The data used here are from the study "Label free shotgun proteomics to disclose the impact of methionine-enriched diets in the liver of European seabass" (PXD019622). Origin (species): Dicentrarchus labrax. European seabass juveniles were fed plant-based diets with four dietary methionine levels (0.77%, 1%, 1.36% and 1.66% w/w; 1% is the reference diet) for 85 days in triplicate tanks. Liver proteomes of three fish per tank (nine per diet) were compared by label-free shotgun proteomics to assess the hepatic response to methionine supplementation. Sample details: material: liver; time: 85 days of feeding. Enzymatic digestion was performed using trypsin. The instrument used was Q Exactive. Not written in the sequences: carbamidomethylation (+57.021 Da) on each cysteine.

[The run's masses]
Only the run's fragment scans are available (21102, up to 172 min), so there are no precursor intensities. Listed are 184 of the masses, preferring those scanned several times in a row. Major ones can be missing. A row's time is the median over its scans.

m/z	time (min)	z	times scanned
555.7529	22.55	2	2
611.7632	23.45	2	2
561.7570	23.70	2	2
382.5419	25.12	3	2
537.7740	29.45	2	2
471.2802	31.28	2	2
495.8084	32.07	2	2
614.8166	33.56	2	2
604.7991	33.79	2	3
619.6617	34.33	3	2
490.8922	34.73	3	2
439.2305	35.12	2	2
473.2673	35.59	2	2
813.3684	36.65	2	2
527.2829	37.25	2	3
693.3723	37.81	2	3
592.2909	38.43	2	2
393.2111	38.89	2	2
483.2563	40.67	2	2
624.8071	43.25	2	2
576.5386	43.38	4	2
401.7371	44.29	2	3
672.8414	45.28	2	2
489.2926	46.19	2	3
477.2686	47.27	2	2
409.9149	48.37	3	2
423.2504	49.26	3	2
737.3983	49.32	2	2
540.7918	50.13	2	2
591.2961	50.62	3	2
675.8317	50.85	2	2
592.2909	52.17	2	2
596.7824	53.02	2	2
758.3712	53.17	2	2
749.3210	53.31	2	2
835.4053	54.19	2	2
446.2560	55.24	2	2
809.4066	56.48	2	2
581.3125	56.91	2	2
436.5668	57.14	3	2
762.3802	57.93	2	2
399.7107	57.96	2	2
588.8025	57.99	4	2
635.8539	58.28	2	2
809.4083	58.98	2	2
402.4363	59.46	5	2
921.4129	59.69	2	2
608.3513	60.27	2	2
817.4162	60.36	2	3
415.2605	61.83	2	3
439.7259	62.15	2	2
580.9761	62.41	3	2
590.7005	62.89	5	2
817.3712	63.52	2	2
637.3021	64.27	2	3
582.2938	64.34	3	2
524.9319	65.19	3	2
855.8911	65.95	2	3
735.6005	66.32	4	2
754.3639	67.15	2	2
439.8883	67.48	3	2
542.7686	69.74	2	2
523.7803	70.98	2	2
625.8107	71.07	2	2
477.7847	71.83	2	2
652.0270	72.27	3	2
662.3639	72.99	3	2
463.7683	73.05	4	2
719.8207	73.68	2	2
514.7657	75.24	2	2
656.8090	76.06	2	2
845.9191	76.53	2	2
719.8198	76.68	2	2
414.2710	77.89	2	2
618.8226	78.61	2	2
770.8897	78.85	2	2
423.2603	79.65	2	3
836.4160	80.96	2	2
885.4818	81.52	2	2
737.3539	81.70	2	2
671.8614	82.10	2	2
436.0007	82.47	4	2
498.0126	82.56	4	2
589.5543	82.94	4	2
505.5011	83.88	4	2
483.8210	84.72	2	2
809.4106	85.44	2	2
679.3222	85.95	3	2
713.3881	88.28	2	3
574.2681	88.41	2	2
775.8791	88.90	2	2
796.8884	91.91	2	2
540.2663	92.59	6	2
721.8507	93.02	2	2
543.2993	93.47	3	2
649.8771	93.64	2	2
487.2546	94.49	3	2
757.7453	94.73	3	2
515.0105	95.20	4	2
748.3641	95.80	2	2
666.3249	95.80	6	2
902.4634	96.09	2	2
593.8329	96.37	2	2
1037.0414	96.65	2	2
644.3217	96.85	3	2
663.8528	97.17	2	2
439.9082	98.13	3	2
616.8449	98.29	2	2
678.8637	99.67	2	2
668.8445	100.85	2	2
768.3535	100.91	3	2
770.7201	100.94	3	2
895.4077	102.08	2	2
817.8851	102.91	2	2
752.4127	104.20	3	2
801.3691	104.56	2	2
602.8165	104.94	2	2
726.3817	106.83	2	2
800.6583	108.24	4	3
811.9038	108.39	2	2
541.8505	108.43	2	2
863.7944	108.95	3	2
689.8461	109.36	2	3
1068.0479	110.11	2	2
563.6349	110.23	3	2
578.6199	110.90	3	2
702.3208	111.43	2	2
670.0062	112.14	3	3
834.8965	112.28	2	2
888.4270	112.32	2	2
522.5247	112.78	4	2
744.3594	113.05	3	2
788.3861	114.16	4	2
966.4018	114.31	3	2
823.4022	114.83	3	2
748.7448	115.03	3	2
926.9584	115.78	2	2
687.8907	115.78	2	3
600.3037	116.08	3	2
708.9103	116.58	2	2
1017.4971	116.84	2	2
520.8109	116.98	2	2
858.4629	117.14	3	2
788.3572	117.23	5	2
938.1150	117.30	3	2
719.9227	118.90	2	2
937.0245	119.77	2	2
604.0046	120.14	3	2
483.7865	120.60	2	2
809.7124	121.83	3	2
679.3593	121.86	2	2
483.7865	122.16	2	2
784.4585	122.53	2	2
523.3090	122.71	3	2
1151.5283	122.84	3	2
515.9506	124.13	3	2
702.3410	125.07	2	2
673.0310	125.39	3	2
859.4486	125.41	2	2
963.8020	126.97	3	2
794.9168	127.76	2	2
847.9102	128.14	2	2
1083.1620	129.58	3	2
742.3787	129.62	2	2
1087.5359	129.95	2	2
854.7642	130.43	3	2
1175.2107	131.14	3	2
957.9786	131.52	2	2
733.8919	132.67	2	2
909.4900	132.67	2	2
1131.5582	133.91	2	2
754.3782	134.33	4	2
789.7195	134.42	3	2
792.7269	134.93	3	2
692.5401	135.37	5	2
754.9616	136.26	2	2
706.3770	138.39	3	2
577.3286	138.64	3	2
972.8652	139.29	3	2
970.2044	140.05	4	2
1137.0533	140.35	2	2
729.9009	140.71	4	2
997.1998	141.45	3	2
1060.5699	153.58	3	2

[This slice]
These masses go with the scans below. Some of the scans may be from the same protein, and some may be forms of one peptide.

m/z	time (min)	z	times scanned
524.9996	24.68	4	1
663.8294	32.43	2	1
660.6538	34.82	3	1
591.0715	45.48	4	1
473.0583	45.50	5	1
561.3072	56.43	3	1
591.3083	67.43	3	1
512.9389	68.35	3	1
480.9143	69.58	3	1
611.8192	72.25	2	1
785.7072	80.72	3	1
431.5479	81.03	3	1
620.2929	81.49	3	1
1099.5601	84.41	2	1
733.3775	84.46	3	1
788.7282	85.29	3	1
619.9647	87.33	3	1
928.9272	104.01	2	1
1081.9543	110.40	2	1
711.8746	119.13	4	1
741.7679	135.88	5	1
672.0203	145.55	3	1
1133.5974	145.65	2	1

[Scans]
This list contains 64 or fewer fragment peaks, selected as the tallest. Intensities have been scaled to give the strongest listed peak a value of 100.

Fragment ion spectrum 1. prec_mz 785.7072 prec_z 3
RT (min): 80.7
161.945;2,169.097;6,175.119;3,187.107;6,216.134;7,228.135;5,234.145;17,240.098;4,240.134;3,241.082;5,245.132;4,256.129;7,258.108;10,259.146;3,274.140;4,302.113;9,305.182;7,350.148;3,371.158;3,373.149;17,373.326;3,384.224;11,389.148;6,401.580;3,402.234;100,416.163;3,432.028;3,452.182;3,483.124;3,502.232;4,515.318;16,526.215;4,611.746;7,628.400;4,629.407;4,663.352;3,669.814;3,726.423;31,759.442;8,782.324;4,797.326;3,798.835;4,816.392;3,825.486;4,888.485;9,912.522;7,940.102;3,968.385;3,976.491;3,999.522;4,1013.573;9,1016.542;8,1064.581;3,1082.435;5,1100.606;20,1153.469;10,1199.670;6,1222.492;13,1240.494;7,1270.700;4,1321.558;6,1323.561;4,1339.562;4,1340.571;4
Matches: {"NGPGFHGDGEGGASVQEMLIPASK": "99%"}
Protein: K Homology domain-containing protein (LOC127365047, A0A8P4K8F4)
Peak labels: 169.097 internal PA; 187.107 internal SV; 216.134 y(2)-H2O; 228.135 internal VQ; 234.145 y(2); 240.098 internal QE-H2O; 245.132 internal ML; 256.129 internal PAS; 258.108 internal QE; 305.182 y(3); 384.224 y(4)-H2O; 389.148 internal QEM; 402.234 y(4); 502.232 internal QEML; 515.318 y(5); 611.746 b(14)-H2O^2; 628.400 y(6); 759.442 y(7); 782.324 b(8); 798.835 b(17)^2; 888.485 y(8); 968.385 b(10); 999.522 y(9)-NH3; 1016.542 y(9); 1082.435 b(12); 1153.469 b(13); 1222.492 b(14)-H2O; 1240.494 b(14); 1321.558 b(15)-H2O; 1339.562 b(15); 1340.571 b(15) M+1

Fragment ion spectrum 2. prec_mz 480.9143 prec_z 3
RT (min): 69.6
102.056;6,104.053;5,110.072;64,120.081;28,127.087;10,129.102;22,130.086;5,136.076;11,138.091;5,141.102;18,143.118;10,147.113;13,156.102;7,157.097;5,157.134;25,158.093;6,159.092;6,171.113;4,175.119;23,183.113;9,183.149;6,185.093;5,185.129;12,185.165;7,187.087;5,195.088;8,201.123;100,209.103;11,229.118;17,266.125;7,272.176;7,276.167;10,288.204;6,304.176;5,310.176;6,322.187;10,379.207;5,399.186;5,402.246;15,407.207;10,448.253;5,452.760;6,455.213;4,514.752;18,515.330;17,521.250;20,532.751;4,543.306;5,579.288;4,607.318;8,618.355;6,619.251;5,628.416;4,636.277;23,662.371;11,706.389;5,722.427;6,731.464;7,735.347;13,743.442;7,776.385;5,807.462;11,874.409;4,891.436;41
Matches: {"DLLAHGVVDNMTR": "99%"}
Protein: Leukocyte elastase inhibitor (ILEU, E6ZI89)
Peak labels: 104.053 imm. M; 110.072 imm. H; 129.102 internal GV-CO; 157.097 internal GV; 157.134 internal LA-CO; 158.093 y(1)-NH3; 175.119 y(1); 185.129 internal LA; 195.088 internal HG; 201.123 a(2); 209.103 internal AH; 229.118 b(2); 266.125 internal AHG; 276.167 y(2); 322.187 internal LAH; 379.207 internal LAHG; 407.207 y(3); 514.752 y(9)^2; 521.250 y(4); 607.318 b(6); 619.251 y(5)-NH3; 636.277 y(5); 706.389 b(7); 735.347 y(6); 874.409 y(8)-NH3; 891.436 y(8)

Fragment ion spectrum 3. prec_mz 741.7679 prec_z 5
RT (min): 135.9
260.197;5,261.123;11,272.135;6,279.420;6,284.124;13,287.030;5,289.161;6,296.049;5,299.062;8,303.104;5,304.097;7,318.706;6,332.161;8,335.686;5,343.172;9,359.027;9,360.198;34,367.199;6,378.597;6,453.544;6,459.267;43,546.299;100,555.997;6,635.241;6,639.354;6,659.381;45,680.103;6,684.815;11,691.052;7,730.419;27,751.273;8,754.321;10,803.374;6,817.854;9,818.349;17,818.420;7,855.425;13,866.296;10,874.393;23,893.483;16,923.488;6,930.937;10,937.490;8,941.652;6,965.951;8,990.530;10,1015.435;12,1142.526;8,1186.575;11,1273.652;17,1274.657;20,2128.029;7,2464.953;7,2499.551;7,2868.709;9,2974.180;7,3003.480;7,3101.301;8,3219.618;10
Matches: {"TKDCMDDVHVSFAQLLSELNKPDAPYALSVANR": "90%"}
Protein: Leukocyte elastase inhibitor (ILEU, E6ZI89)
Peak labels: 261.123 internal PY; 272.135 y(2)-NH3; 284.124 internal PDA; 289.161 y(2); 332.161 internal APY; 343.172 y(3)-NH3; 360.198 y(3); 459.267 y(4); 546.299 y(5); 659.381 y(6); 730.419 y(7); 751.273 b(6); 817.854 b(14)^2; 818.349 b(14)^2 M+1; 866.296 b(7); 874.393 b(15)^2; 893.483 y(8); 930.937 b(16)^2; 990.530 y(9); 1273.652 y(12); 1274.657 y(12) M+1

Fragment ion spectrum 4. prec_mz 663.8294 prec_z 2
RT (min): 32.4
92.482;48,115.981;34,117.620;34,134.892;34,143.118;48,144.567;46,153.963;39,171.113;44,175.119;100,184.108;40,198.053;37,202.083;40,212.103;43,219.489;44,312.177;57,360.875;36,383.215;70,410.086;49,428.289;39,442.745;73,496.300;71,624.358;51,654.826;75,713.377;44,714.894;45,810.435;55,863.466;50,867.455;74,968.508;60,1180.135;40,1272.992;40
Matches: {"QTETGWQLAHR": "99%"}
Protein: Copine-3 (A0A8C4H1V0)
Peak labels: 175.119 y(1); 212.103 b(2)-H2O; 312.177 y(2); 383.215 y(3); 496.300 y(4); 624.358 y(5); 654.826 p-H2O^2; 810.435 y(6); 867.455 y(7); 968.508 y(8)

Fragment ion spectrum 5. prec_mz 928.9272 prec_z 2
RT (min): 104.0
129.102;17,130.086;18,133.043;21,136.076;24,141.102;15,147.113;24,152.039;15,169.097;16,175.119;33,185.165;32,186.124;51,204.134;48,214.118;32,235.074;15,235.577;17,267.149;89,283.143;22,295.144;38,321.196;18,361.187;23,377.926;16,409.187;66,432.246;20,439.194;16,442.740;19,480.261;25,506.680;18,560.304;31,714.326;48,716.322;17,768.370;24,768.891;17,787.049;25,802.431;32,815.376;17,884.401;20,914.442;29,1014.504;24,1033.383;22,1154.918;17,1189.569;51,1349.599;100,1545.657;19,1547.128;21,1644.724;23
Matches: {"FFNVCGSQDLEQDLGK": "99%"}
Protein: RAD50 homolog, double strand break repair protein (A0A8C4E4H1)
Peak labels: 129.102 y(1)-H2O; 130.086 y(1)-NH3; 133.043 imm. C(cam); 147.113 y(1); 186.124 y(2)-H2O; 204.134 y(2); 214.118 internal NV; 267.149 a(2); 295.144 b(2); 361.187 internal FNV; 409.187 b(3); 432.246 y(4); 560.304 y(5); 716.322 y(13)-NH3^2; 802.431 y(7); 1189.569 y(11); 1349.599 y(12)

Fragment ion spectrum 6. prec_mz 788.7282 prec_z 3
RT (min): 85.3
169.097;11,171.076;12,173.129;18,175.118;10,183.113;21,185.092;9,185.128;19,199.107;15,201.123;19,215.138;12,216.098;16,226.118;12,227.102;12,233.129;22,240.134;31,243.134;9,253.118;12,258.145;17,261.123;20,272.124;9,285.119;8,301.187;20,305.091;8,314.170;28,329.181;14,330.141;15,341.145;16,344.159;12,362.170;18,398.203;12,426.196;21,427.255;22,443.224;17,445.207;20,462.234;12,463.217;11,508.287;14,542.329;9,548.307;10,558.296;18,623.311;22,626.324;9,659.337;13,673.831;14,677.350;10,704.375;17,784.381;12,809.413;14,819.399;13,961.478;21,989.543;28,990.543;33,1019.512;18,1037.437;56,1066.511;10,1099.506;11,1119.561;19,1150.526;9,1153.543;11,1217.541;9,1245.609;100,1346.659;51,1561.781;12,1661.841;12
Matches: {"LSGANPYTTITPESIDNKWEK": "99%"}
Protein: Actinin alpha 4 (actn4, A0A8C4H868)
Peak labels: 173.129 a(2); 183.113 b(2)-H2O; 199.107 internal TP; 201.123 b(2); 215.138 internal TI; 216.098 internal SGA; 227.102 internal PE; 233.129 internal PY-CO; 240.134 b(3)-H2O; 258.145 b(3); 261.123 internal PY; 301.187 a(4); 329.181 b(4); 330.141 internal SGAN; 344.159 internal PYT-H2O; 362.170 internal PYT; 426.196 b(5)-NH3; 443.224 b(5); 445.207 y(3)-NH3; 462.234 y(3); 463.217 internal PYTT; 623.311 y(10)^2; 673.831 y(11)^2; 677.350 internal PYTTIT; 704.375 y(5); 819.399 y(6); 961.478 y(16)^2; 1019.512 y(8); 1119.561 b(11); 1245.609 y(10); 1346.659 y(11); 1661.841 y(14)
Probably co-isolated: ALEILPECVCSSAK, charge 2, m/z 788.89; its peaks: 185.128 b(2); 314.170 b(3); 427.255 b(4); 1037.437 y(9); 1150.526 y(10)

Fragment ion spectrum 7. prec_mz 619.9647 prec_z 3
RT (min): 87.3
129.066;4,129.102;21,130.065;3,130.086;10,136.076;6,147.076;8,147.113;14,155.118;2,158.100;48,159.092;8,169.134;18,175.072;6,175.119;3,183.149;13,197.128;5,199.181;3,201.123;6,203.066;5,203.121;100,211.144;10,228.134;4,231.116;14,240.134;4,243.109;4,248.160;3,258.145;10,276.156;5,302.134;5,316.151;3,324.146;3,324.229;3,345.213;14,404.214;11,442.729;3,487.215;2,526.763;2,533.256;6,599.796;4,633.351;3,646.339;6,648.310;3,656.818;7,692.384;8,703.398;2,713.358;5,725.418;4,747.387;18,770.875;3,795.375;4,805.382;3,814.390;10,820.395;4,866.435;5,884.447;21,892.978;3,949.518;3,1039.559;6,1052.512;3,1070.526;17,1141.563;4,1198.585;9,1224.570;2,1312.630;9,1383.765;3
Matches: {"MVSDINGAWHTLEGAEK": "99%"}
Protein: Actinin alpha 4 (actn4, A0A8C4H868)
Peak labels: 129.066 internal GA; 129.102 y(1)-H2O; 130.086 y(1)-NH3; 147.113 y(1); 159.092 imm. W; 175.072 internal SD-CO; 203.066 internal SD; 203.121 a(2); 228.134 internal IN; 231.116 b(2); 243.109 internal NGA; 258.145 y(2)-H2O; 276.156 y(2); 302.134 internal VSD; 316.151 internal SDI; 324.146 internal WH; 404.214 y(4); 442.729 y(8)^2; 526.763 y(9)-H2O^2; 533.256 y(5); 599.796 y(11)^2; 646.339 y(6); 648.310 y(12)-NH3^2; 656.818 y(12)^2; 713.358 y(13)^2; 747.387 y(7); 770.875 y(14)^2; 805.382 y(15)-H2O^2; 814.390 y(15)^2; 866.435 y(8)-H2O; 884.447 y(8); 1052.512 y(9)-H2O; 1070.526 y(9); 1141.563 y(10); 1198.585 y(11); 1312.630 y(12)

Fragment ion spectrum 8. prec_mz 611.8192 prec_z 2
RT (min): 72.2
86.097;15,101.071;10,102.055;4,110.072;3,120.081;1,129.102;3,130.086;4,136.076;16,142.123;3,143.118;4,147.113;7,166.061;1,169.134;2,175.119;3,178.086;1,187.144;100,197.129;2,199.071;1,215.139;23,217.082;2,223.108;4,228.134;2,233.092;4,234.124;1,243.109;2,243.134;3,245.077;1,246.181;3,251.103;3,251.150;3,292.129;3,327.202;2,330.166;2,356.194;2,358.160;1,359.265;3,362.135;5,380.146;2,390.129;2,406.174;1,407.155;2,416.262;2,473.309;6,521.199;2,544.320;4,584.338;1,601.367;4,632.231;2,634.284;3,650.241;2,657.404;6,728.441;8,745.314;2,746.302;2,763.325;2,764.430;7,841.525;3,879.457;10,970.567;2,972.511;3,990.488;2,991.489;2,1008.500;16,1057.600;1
Matches: {"TLEDYQNLVK": "99%"}
Protein: GDH/6PGL endoplasmic bifunctional protein (h6pd, A0A8P4G5N0)
Peak labels: 86.097 imm. L/I; 101.071 imm. Q; 102.055 imm. E; 129.102 y(1)-H2O; 130.086 y(1)-NH3; 136.076 imm. Y; 147.113 y(1); 187.144 a(2); 197.129 b(2)-H2O; 215.139 b(2); 217.082 internal ED-CO; 228.134 internal NL; 243.109 internal QN; 243.134 internal LE; 245.077 internal ED; 246.181 y(2); 292.129 internal YQ; 327.202 internal NLV; 356.194 internal QNL; 358.160 internal LED; 359.265 y(3); 406.174 internal YQN; 407.155 internal DYQ; 473.309 y(4); 521.199 internal DYQN; 584.338 y(5)-NH3; 601.367 y(5); 764.430 y(6); 879.457 y(7); 990.488 y(8)-H2O; 991.489 y(8)-H2O M+1; 1008.500 y(8)
Probably co-isolated: YSELAIQLQR, charge 2, m/z 610.84; its peaks: 175.119 y(1); 251.103 b(2); 380.146 b(3); 416.262 y(3); 544.320 y(4); 657.404 y(5); 728.441 y(6); 841.525 y(7); 970.567 y(8); 1057.600 y(9)

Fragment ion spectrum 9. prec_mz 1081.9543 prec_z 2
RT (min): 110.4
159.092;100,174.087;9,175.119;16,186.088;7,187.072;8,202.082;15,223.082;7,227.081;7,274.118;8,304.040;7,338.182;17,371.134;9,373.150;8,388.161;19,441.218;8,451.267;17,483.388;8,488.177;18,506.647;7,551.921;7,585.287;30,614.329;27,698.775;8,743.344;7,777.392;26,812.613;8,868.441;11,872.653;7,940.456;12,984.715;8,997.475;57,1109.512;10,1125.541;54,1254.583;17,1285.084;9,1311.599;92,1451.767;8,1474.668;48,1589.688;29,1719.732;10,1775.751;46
Matches: {"NSWGEDYGEQGYYYLYR": "99%"}
Protein: Cathepsin F (ctsf, A0A8C4E1G5)
Peak labels: 159.092 imm. W; 174.087 a(2); 175.119 y(1); 186.088 internal QG; 187.072 internal GE; 202.082 b(2); 274.118 internal SW; 338.182 y(2); 371.134 b(3)-NH3; 373.150 internal WGE; 388.161 b(3); 451.267 y(3); 488.177 internal WGED; 614.329 y(4); 777.392 y(5); 940.456 y(6); 997.475 y(7); 1125.541 y(8); 1254.583 y(9); 1311.599 y(10); 1474.668 y(11); 1589.688 y(12); 1775.751 y(14)

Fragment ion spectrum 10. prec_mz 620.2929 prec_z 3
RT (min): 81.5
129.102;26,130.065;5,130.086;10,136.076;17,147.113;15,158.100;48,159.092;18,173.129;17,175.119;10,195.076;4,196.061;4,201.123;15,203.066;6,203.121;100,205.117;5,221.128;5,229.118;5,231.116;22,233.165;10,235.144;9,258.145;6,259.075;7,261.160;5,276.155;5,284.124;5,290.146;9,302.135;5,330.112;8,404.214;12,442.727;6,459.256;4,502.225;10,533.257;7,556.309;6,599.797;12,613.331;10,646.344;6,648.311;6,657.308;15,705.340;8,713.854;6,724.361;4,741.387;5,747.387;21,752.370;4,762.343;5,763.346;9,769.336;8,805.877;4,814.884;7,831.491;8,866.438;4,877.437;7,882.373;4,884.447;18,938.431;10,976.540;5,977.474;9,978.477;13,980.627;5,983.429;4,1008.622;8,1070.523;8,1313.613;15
Compared with scan 7, the neutral mass is about 0.98 Da heavier. The peaks in common include that scan's y(4), y(5), y(6), y(7), y(8), y(8)^2, y(9) and y(11)^2. Moved by the same mass, divided by the ion's charge: that scan's y(12) to 1313.613, y(12)^2 to 657.308, y(13)^2 to 713.854, y(15)^2 to 814.884.
Matches: {"MVSDIN[+0.9840]GAWHTLEGAEK": "99%"}
Protein: Actinin alpha 4 (actn4, A0A8C4H868)
Peak labels: 129.102 y(1)-H2O; 130.086 y(1)-NH3; 147.113 y(1); 159.092 imm. W; 201.123 internal DI-CO; 203.066 internal SD; 203.121 a(2); 229.118 internal DI; 231.116 b(2); 258.145 y(2)-H2O; 276.155 y(2); 284.124 internal VSD-H2O; 302.135 internal VSD; 404.214 y(4); 442.727 y(8)^2; 533.257 y(5); 599.797 y(11)^2; 646.344 y(6); 657.308 y(12)^2; 705.340 y(13)-NH3^2; 713.854 y(13)^2; 747.387 y(7); 805.877 y(15)-H2O^2; 814.884 y(15)^2; 866.438 y(8)-H2O; 884.447 y(8); 1070.523 y(9); 1313.613 y(12)

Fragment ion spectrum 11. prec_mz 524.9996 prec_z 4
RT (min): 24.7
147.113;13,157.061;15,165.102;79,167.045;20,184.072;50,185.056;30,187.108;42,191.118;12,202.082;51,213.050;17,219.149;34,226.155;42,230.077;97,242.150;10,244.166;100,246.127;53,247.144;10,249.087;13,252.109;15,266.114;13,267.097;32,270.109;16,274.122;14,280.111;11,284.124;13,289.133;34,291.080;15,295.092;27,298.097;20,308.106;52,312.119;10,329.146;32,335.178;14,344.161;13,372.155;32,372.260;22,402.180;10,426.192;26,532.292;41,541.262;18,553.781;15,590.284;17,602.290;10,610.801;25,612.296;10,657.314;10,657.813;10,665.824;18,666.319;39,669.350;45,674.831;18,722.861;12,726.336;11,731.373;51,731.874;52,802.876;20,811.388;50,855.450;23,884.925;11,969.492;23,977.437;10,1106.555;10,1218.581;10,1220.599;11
Matches: {"NDVFCLQNHNSVHCKPK": "99%"}
Protein: GDH/6PGL endoplasmic bifunctional protein (h6pd, A0A8P4G5N0)
Peak labels: 147.113 y(1); 187.108 internal SV; 202.082 a(2); 213.050 b(2)-NH3; 219.149 internal VF-CO; 226.155 y(2)-H2O; 230.077 b(2); 242.150 internal LQ; 244.166 y(2); 246.127 internal CL-CO; 247.144 internal VF; 252.109 internal NH; 274.122 internal CL; 280.111 internal FC-CO; 289.133 internal CK; 298.097 internal HC; 308.106 internal FC; 312.119 b(3)-NH3; 329.146 b(3); 335.178 y(5)^2; 372.260 y(3); 402.180 internal CLQ; 426.192 internal HCK; 532.292 y(4); 541.262 y(13)^3; 553.781 y(9)^2; 590.284 y(14)^3; 602.290 y(10)-NH3^2; 610.801 y(10)^2; 665.824 y(11)-H2O^2; 666.319 y(11)-NH3^2; 669.350 y(5); 674.831 y(11)^2; 722.861 y(12)-NH3^2; 731.373 y(12)^2; 731.874 y(12)^2 M+1; 802.876 y(13)-NH3^2; 811.388 y(13)^2; 855.450 y(7); 884.925 y(14)^2; 969.492 y(8); 1106.555 y(9); 1220.599 y(10)

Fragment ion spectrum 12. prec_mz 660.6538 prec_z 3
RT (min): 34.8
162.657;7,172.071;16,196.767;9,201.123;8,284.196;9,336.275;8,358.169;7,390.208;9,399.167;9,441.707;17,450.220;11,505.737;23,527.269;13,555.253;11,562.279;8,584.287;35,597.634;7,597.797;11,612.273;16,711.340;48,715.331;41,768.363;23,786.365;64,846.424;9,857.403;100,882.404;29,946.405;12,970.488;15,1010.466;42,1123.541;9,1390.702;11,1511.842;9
Matches: {"RPGEDGVGNQLAAMGHQSR": "99%"}
Protein: K Homology domain-containing protein (LOC127365047, A0A8P4K8F4)
Peak labels: 172.071 internal GN; 358.169 y(6)^2; 390.208 y(3); 441.707 b(9)^2; 505.737 b(10)^2; 527.269 y(4); 555.253 b(5); 562.279 b(11)^2; 584.287 y(5); 597.797 b(12)^2; 612.273 b(6); 711.340 b(7); 715.331 y(6); 768.363 b(8); 786.365 y(7); 857.403 y(8); 882.404 b(9); 970.488 y(9); 1010.466 b(10); 1123.541 b(11)

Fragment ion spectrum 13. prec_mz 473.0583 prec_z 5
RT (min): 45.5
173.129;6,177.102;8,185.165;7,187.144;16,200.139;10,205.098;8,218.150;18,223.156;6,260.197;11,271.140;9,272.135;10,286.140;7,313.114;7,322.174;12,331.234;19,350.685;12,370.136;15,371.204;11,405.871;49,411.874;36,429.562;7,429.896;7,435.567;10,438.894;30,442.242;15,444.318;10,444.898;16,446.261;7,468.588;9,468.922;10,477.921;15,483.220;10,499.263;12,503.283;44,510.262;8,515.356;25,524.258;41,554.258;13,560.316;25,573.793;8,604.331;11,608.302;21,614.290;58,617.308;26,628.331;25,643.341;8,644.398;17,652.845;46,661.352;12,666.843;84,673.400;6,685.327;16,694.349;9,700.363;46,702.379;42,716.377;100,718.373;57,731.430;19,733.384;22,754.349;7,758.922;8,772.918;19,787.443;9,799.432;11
Matches: {"RDEAQRPGHVSVVIVGGTGDLAK": "99%"}
Protein: GDH/6PGL endoplasmic bifunctional protein (h6pd, A0A8P4G5N0)
Peak labels: 200.139 y(2)-H2O; 218.150 y(2); 272.135 b(2); 286.140 internal GDL; 322.174 y(7)-H2O^2; 331.234 y(3); 350.685 y(8)-H2O^2; 411.874 b(11)^3; 444.898 b(12)^3; 446.261 y(4); 477.921 b(13)^3; 503.283 y(5); 524.258 b(9)^2; 573.793 b(10)^2; 604.331 y(6); 608.302 b(11)-H2O^2; 617.308 b(11)^2; 643.341 y(7)-H2O; 661.352 y(7); 666.843 b(12)^2; 700.363 y(8)-H2O; 716.377 b(13)^2; 718.373 y(8); 772.918 b(14)^2; 799.432 y(9)-H2O

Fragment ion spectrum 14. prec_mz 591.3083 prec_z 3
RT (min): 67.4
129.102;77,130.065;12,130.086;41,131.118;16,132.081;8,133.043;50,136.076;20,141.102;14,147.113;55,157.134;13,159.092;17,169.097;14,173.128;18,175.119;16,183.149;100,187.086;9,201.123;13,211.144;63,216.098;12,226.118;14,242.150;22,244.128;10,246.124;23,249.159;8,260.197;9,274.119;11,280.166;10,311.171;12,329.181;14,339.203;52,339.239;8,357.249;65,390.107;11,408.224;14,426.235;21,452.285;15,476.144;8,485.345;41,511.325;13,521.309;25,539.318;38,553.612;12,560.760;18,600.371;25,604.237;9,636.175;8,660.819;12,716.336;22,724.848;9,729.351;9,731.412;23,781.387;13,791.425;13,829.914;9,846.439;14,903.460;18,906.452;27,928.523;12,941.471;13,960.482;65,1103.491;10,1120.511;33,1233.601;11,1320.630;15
Matches: {"IPLQSLCGGDMDKPIK": "99%"}
Protein: Copine-3 (A0A8C4H1V0)
Peak labels: 129.102 y(1)-H2O; 130.086 y(1)-NH3; 133.043 imm. C(cam); 147.113 y(1); 173.128 internal SL-CO; 183.149 a(2); 201.123 internal SL; 211.144 b(2); 216.098 internal QS; 242.150 internal LQ; 244.128 internal DK; 260.197 y(2); 311.171 internal LQS-H2O; 329.181 internal LQS; 339.203 internal PLQ; 339.239 y(3)-H2O; 357.249 y(3); 390.107 internal CGGD; 426.235 internal PLQS; 452.285 b(4); 485.345 y(4); 511.325 a(5); 521.309 b(5)-H2O; 539.318 b(5); 553.612 y(15)^3; 560.760 y(10)^2; 600.371 y(5); 660.819 y(12)^2; 716.336 y(13)-NH3^2; 724.848 y(13)^2; 731.412 y(6); 781.387 y(14)^2; 829.914 y(15)^2; 846.439 y(7); 903.460 y(8); 960.482 y(9); 1103.491 y(10)-NH3; 1120.511 y(10); 1233.601 y(11); 1320.630 y(12)

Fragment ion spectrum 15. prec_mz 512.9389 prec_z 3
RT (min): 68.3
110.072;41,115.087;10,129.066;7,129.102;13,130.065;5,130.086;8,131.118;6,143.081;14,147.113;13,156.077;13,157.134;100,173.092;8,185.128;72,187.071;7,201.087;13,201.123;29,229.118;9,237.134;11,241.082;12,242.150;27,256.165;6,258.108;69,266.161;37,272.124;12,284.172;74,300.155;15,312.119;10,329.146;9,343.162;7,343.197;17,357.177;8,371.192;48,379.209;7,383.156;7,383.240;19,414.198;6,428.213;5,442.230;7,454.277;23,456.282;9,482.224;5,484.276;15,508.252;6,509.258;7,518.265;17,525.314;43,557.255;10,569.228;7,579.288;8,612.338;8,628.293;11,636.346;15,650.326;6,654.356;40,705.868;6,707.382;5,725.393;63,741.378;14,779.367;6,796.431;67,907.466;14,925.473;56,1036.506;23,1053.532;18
Matches: {"LAADIQEAAEAAVHK": "99%"}
Protein: GDH/6PGL endoplasmic bifunctional protein (h6pd, A0A8P4G5N0)
Peak labels: 110.072 imm. H; 115.087 internal AA-CO; 129.102 y(1)-H2O; 130.086 y(1)-NH3; 143.081 internal AA; 147.113 y(1); 157.134 a(2); 173.092 internal EA-CO; 185.128 b(2); 187.071 internal AD; 201.087 internal EA; 201.123 internal DI-CO; 229.118 internal DI; 237.134 internal VH; 242.150 internal IQ; 256.165 b(3); 258.108 internal QE; 266.161 y(2)-H2O; 272.124 internal EAA; 284.172 y(2); 300.155 internal ADI; 329.146 internal QEA; 343.162 internal AAEA; 343.197 a(4); 357.177 internal DIQ; 371.192 b(4); 379.209 internal AAVH; 383.240 y(3); 428.213 internal ADIQ; 442.230 internal IQEA; 454.277 y(4); 456.282 a(5); 484.276 b(5); 518.265 y(10)-H2O^2; 525.314 y(5); 612.338 b(6); 636.346 y(6)-H2O; 654.356 y(6); 707.382 y(7)-H2O; 725.393 y(7); 741.378 b(7); 796.431 y(8); 907.466 y(9)-H2O; 925.473 y(9); 1036.506 y(10)-NH3; 1053.532 y(10)

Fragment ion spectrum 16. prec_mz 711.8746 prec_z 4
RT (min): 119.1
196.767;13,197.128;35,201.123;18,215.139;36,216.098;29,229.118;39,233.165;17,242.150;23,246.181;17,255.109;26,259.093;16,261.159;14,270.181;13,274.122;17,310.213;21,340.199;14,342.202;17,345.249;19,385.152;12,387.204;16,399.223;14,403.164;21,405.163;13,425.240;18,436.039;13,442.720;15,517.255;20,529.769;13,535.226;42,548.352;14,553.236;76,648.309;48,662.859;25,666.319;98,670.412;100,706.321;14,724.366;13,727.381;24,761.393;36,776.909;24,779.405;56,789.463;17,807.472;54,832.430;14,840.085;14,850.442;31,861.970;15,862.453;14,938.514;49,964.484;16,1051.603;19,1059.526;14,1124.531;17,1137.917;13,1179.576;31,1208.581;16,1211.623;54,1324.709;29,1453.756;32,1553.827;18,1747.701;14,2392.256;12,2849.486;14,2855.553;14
Matches: {"EASHQIIAGGSAGLVEICLMHPLDVVK": "99%"}
Protein: Mitochondrial 2-oxodicarboxylate carrier (slc25a21, A0A8P4FWY8)
Peak labels: 201.123 internal VE-CO; 216.098 internal GSA; 229.118 internal VE; 242.150 internal QI; 246.181 y(2); 270.181 internal GLV; 274.122 internal IC; 342.202 internal LVE; 345.249 y(3); 385.152 internal EIC-H2O; 387.204 internal ICL; 399.223 internal GLVE; 403.164 internal EIC; 405.163 internal CLM; 425.240 internal PLDV; 517.255 b(11)-H2O^2; 535.226 b(5)-H2O; 553.236 b(5); 648.309 b(6)-H2O; 662.859 y(11)^2; 666.319 b(6); 670.412 y(6); 727.381 y(12)^2; 761.393 b(7)-H2O; 776.909 y(13)^2; 779.405 b(7); 789.463 y(7)-H2O; 807.472 y(7); 832.430 b(8)-H2O; 850.442 b(8); 861.970 y(15)^2; 938.514 y(8); 964.484 b(10); 1051.603 y(9); 1179.576 b(13); 1211.623 y(10); 1324.709 y(11); 1453.756 y(12)

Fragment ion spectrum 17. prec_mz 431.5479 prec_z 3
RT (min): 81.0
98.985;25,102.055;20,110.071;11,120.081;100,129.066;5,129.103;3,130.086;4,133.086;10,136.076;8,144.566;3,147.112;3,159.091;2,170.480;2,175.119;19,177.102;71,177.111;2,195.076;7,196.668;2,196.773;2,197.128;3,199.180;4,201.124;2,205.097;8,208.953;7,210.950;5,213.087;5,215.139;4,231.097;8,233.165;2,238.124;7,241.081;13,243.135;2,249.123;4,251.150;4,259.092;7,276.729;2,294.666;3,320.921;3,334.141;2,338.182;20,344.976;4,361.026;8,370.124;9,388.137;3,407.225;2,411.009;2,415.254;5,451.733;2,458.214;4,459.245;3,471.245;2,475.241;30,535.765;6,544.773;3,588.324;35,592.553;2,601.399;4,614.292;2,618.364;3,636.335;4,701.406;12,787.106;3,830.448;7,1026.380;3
Matches: {"GFEEEILHYR": "99%"}
Protein: RAD50 homolog, double strand break repair protein (A0A8C4E4H1)
Peak labels: 102.055 imm. E; 110.071 imm. H; 120.081 imm. F; 136.076 imm. Y; 175.119 y(1); 177.102 a(2); 205.097 b(2); 215.139 internal EI-CO; 231.097 internal EE-CO; 238.124 y(3)^2; 241.081 internal EE-H2O; 243.135 internal EI; 251.150 internal LH; 259.092 internal EE; 294.666 y(4)^2; 334.141 b(3); 338.182 y(2); 370.124 internal EEE-H2O; 388.137 internal EEE; 458.214 y(3)-NH3; 471.245 y(7)-H2O^2; 475.241 y(3); 535.765 y(8)-H2O^2; 544.773 y(8)^2; 588.324 y(4); 701.406 y(5); 830.448 y(6)

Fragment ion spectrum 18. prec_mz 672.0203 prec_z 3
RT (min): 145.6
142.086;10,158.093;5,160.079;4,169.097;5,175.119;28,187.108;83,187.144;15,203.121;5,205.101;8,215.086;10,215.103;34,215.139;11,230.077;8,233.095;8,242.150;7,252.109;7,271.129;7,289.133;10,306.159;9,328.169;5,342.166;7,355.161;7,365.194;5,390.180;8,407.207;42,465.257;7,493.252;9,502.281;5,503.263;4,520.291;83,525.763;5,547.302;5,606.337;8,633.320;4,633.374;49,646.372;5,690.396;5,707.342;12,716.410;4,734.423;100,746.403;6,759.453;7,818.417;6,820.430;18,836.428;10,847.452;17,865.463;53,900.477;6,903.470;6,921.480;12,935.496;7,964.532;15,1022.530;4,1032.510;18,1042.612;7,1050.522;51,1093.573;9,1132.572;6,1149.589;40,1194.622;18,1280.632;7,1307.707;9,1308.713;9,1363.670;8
Matches: {"DVLQNHLTEVMTLLTMR": "99%"}
Protein: GDH/6PGL endoplasmic bifunctional protein (h6pd, A0A8P4G5N0)
Peak labels: 158.093 y(1)-NH3; 175.119 y(1); 187.108 a(2); 187.144 internal LT-CO; 205.101 internal MT-CO; 215.086 internal MT-H2O; 215.103 b(2); 215.139 internal LT; 233.095 internal MT; 242.150 internal LQ; 252.109 internal NH; 289.133 y(2)-NH3; 306.159 y(2); 365.194 internal NHL; 390.180 y(3)-NH3; 407.207 y(3); 493.252 internal LQNH; 502.281 y(4)-H2O; 503.263 y(4)-NH3; 520.291 y(4); 525.763 b(9)^2; 633.374 y(5); 707.342 b(6); 716.410 y(6)-H2O; 734.423 y(6); 820.430 b(7); 847.452 y(7)-H2O; 865.463 y(7); 900.477 y(15)^2; 903.470 b(8)-H2O; 921.480 b(8); 964.532 y(8); 1022.530 a(9); 1032.510 b(9)-H2O; 1050.522 b(9); 1093.573 y(9); 1132.572 b(10)-NH3; 1149.589 b(10); 1194.622 y(10); 1280.632 b(11); 1307.707 y(11); 1308.713 y(11) M+1; 1363.670 b(12)-H2O
Probably co-isolated: FGAQNDDLLPSVLVLMQR, charge 3, m/z 672.69; its peaks: 547.302 y(4); 646.372 y(5); 759.453 y(6); 1042.612 y(9)

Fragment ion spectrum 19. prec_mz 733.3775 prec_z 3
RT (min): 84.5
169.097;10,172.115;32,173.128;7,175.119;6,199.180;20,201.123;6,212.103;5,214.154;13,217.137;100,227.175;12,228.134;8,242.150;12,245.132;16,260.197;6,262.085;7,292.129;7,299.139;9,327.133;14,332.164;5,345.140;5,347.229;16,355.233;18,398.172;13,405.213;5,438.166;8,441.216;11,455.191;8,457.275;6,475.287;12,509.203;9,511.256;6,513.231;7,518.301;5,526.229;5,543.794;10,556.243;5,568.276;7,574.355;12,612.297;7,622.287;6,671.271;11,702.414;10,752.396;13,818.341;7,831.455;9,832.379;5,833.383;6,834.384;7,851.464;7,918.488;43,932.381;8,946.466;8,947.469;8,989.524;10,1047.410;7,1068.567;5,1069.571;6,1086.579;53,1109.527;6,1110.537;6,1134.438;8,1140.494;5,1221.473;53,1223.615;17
Matches: {"ILQYYAVTCPASEQVQTVK": "99%"}
Protein: Myosin Ic, paralog b (LOC127361914, A0A8C4EQU7)
Peak labels: 199.180 a(2); 227.175 b(2); 345.140 internal SEQ; 347.229 y(3); 355.233 b(3); 398.172 internal YYA; 405.213 internal LQY; 455.191 internal QYY; 457.275 y(4)-H2O; 475.287 y(4); 513.231 internal PASEQ; 518.301 b(4); 526.229 internal QYYA; 543.794 y(10)^2; 568.276 internal LQYY; 574.355 y(5); 612.297 internal PASEQV; 702.414 y(6); 752.396 b(6); 831.455 y(7); 851.464 b(7); 918.488 y(8); 989.524 y(9); 1068.567 y(10)-H2O; 1069.571 y(10)-H2O M+1; 1086.579 y(10)
Probably co-isolated: MISSDNFDDYMK, charge 2, m/z 733.30; its peaks: 245.132 b(2); 332.164 b(3); 441.216 y(3); 556.243 y(4); 671.271 y(5); 818.341 y(6); 932.381 y(7); 1047.410 y(8); 1134.438 y(9); 1221.473 y(10)

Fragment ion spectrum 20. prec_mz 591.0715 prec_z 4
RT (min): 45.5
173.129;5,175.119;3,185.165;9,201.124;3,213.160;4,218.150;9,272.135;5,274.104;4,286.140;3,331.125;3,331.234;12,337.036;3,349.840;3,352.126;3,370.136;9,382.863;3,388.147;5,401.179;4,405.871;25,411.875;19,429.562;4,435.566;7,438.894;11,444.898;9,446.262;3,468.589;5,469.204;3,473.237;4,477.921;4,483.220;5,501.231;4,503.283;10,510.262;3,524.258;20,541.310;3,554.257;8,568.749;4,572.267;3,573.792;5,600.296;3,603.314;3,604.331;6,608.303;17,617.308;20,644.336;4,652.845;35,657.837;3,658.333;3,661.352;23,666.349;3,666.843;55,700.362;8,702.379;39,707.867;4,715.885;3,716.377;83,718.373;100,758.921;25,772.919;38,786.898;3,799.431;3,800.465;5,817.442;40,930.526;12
The same neutral mass as scan 13, in a different charge state and at about the same time. Recurring here: that scan's b(14)^2, y(2), y(3), y(4), y(5), y(6), y(7) and y(8).
Matches: {"RDEAQRPGHVSVVIVGGTGDLAK": "99%"}
Protein: GDH/6PGL endoplasmic bifunctional protein (h6pd, A0A8P4G5N0)
Peak labels: 185.165 internal VI-CO; 201.124 y(2)-NH3; 213.160 internal VI; 218.150 y(2); 272.135 b(2); 274.104 internal TGD; 286.140 internal GDL; 331.125 internal GTGD; 331.234 y(3); 349.840 b(9)^3; 382.863 b(10)^3; 401.179 b(3); 411.875 b(11)^3; 444.898 b(12)^3; 446.262 y(4); 477.921 b(13)^3; 503.283 y(5); 524.258 b(9)^2; 573.792 b(10)^2; 604.331 y(6); 608.303 b(11)-H2O^2; 617.308 b(11)^2; 657.837 b(12)-H2O^2; 658.333 b(12)-NH3^2; 661.352 y(7); 666.843 b(12)^2; 700.362 y(8)-H2O; 707.867 b(13)-NH3^2; 716.377 b(13)^2; 718.373 y(8); 772.919 b(14)^2; 799.431 y(9)-H2O; 817.442 y(9); 930.526 y(10)

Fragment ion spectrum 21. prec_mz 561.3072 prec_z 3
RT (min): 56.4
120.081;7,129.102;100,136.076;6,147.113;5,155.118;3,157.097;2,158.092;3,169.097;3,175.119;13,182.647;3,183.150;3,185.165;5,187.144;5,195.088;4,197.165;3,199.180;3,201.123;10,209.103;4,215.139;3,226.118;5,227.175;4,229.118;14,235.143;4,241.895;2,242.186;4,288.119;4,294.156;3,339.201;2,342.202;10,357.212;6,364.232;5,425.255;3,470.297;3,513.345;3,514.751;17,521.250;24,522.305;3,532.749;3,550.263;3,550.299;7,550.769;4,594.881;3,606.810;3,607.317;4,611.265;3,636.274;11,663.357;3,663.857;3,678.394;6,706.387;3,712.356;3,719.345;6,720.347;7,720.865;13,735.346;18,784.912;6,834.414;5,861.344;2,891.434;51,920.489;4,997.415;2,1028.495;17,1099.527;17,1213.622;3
Compared with scan 2, this peptide measures about 241.18 Da heavier. Recurring here: that scan's y(1), y(4), y(5), y(6), y(8) and y(9)^2. Shifted by that mass: scan 2's b(2) to 470.297 (b(4) here).
Matches: {"IKDLLAHGVVDNMTR": "99%"}
Protein: Leukocyte elastase inhibitor (ILEU, E6ZI89)
Peak labels: 129.102 internal GV-CO; 157.097 internal GV; 158.092 y(1)-NH3; 175.119 y(1); 195.088 internal HG; 199.180 internal LL-CO; 201.123 internal DL-CO; 209.103 internal AH; 227.175 internal LL; 229.118 internal DL; 242.186 b(2); 294.156 internal HGV; 339.201 b(3)-H2O; 342.202 internal DLL; 357.212 b(3); 470.297 b(4); 514.751 y(9)^2; 521.250 y(4); 550.263 y(10)^2; 550.769 y(10)^2 M+1; 606.810 y(11)^2; 636.274 y(5); 663.357 y(12)^2; 663.857 y(12)^2 M+1; 712.356 y(13)-NH3^2; 720.865 y(13)^2; 735.346 y(6); 784.912 y(14)^2; 834.414 y(7); 891.434 y(8); 1028.495 y(9); 1099.527 y(10)

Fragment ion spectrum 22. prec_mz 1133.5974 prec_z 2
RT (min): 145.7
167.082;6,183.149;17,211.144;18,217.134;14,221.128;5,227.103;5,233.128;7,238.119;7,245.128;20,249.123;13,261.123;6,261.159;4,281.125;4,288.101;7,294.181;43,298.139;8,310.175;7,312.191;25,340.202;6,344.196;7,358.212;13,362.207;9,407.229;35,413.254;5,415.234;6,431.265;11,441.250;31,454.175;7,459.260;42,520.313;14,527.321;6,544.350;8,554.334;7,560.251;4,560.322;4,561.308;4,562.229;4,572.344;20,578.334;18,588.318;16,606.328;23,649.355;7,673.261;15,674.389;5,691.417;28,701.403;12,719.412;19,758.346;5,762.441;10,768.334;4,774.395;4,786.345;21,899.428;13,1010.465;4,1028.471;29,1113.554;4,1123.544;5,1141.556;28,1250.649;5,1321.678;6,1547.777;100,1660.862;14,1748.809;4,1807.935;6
Matches: {"FPLTFIPEASCQILELPYK": "99%"}
Protein: Leukocyte elastase inhibitor (ILEU, E6ZI89)
Peak labels: 183.149 internal PL-CO; 211.144 internal PL; 217.134 a(2); 221.128 internal TF-CO; 227.103 internal PE; 233.128 internal PY-CO; 245.128 b(2); 249.123 internal TF; 261.123 internal PY; 261.159 internal FI; 294.181 internal PLT-H2O; 298.139 internal PEA; 310.175 y(2); 312.191 internal PLT; 340.202 b(3)-H2O; 344.196 internal LTF-H2O; 358.212 b(3); 362.207 internal LTF; 407.229 y(3); 431.265 a(4); 441.250 b(4)-H2O; 459.260 b(4); 520.313 y(4); 572.344 internal PLTFI; 578.334 a(5); 588.318 b(5)-H2O; 606.328 b(5); 649.355 y(5); 673.261 internal PEASCQ; 691.417 a(6); 701.403 b(6)-H2O; 719.412 b(6); 762.441 y(6); 774.395 y(13)^2; 1250.649 y(10); 1321.678 y(11); 1547.777 y(13); 1660.862 y(14); 1807.935 y(15)

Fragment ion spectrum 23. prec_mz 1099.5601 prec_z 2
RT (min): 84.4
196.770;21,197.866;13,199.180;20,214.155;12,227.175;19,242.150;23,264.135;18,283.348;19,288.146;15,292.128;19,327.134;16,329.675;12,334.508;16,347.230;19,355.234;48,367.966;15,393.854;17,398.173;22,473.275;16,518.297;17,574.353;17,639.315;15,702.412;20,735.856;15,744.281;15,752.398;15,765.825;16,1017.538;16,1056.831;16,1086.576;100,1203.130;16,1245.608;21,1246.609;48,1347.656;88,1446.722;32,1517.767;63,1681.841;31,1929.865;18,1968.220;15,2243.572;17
The same neutral mass as scan 19, at another charge and at about the same time. The peaks in common include that scan's b(2), b(3), b(4), b(6), y(3), y(5), y(6) and y(10).
Matches: {"ILQYYAVTCPASEQVQTVK": "99%"}
Protein: Myosin Ic, paralog b (LOC127361914, A0A8C4EQU7)
Peak labels: 199.180 a(2); 214.155 internal LQ-CO; 227.175 b(2); 242.150 internal LQ; 264.135 internal QY-CO; 292.128 internal QY; 327.134 internal YY; 347.230 y(3); 355.234 b(3); 398.173 internal YYA; 518.297 b(4); 574.353 y(5); 702.412 y(6); 752.398 b(6); 1086.576 y(10); 1246.609 y(11); 1347.656 y(12); 1446.722 y(13); 1517.767 y(14)

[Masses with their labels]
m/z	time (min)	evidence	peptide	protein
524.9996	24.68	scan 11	NDVFCLQNHNSVHCKPK	h6pd
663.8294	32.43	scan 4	QTETGWQLAHR	Copine-3 (A0A8C4H1V0)
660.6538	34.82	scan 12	RPGEDGVGNQLAAMGHQSR	K Homology domain-containing protein (A0A8P4K8F4)
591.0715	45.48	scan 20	RDEAQRPGHVSVVIVGGTGDLAK	h6pd
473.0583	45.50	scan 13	RDEAQRPGHVSVVIVGGTGDLAK	h6pd
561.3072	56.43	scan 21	IKDLLAHGVVDNMTR	ILEU
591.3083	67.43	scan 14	IPLQSLCGGDMDKPIK	Copine-3 (A0A8C4H1V0)
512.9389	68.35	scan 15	LAADIQEAAEAAVHK	h6pd
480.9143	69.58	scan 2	DLLAHGVVDNMTR	ILEU
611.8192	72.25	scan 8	TLEDYQNLVK	h6pd
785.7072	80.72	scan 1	NGPGFHGDGEGGASVQEMLIPASK	K Homology domain-containing protein (A0A8P4K8F4)
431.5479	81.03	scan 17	GFEEEILHYR	RAD50 homolog, double strand break repair protein (A0A8C4E4H1)
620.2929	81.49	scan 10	MVSDIN[+0.9840]GAWHTLEGAEK	actn4
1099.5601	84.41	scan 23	ILQYYAVTCPASEQVQTVK	Myosin Ic, paralog b (A0A8C4EQU7)
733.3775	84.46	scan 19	ILQYYAVTCPASEQVQTVK	Myosin Ic, paralog b (A0A8C4EQU7)
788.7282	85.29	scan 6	LSGANPYTTITPESIDNKWEK	actn4
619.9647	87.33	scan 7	MVSDINGAWHTLEGAEK	actn4
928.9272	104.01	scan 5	FFNVCGSQDLEQDLGK	RAD50 homolog, double strand break repair protein (A0A8C4E4H1)
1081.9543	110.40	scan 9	NSWGEDYGEQGYYYLYR	ctsf
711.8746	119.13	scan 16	EASHQIIAGGSAGLVEICLMHPLDVVK	slc25a21
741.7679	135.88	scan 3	TKDCMDDVHVSFAQLLSELNKPDAPYALSVANR	ILEU
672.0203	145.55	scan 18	DVLQNHLTEVMTLLTMR	h6pd
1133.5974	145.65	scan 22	FPLTFIPEASCQILELPYK	ILEU

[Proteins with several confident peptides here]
- Scans 1 and 12: 2 peptides of K Homology domain-containing protein (LOC127365047, A0A8P4K8F4). These scans cover residues 62-80 and 154-177 of its 567 residues.
- Scans 2, 3, 21 and 22: 4 peptides of Leukocyte elastase inhibitor (ILEU, E6ZI89). These scans cover residues 63-95, 148-162 and 208-226 of its 384 residues.
- Scans 4 and 14: 2 peptides of Copine-3 (A0A8C4H1V0). These scans cover residues 193-203 and 220-235 of its 566 residues.
- Scans 5 and 17: 2 peptides of RAD50 homolog, double strand break repair protein (A0A8C4E4H1). These scans cover residues 630-645 and 1081-1090 of its 1313 residues.
- Scans 6, 7 and 10: 2 peptides of Actinin alpha 4 (actn4, A0A8C4H868). These scans cover residues 371-387 and 597-617 of its 903 residues.
- Scans 8, 11, 13, 15, 18 and 20: 5 peptides of GDH/6PGL endoplasmic bifunctional protein (h6pd, A0A8P4G5N0). These scans cover residues 22-44, 118-127, 267-283, 380-396 and 567-581 of its 791 residues.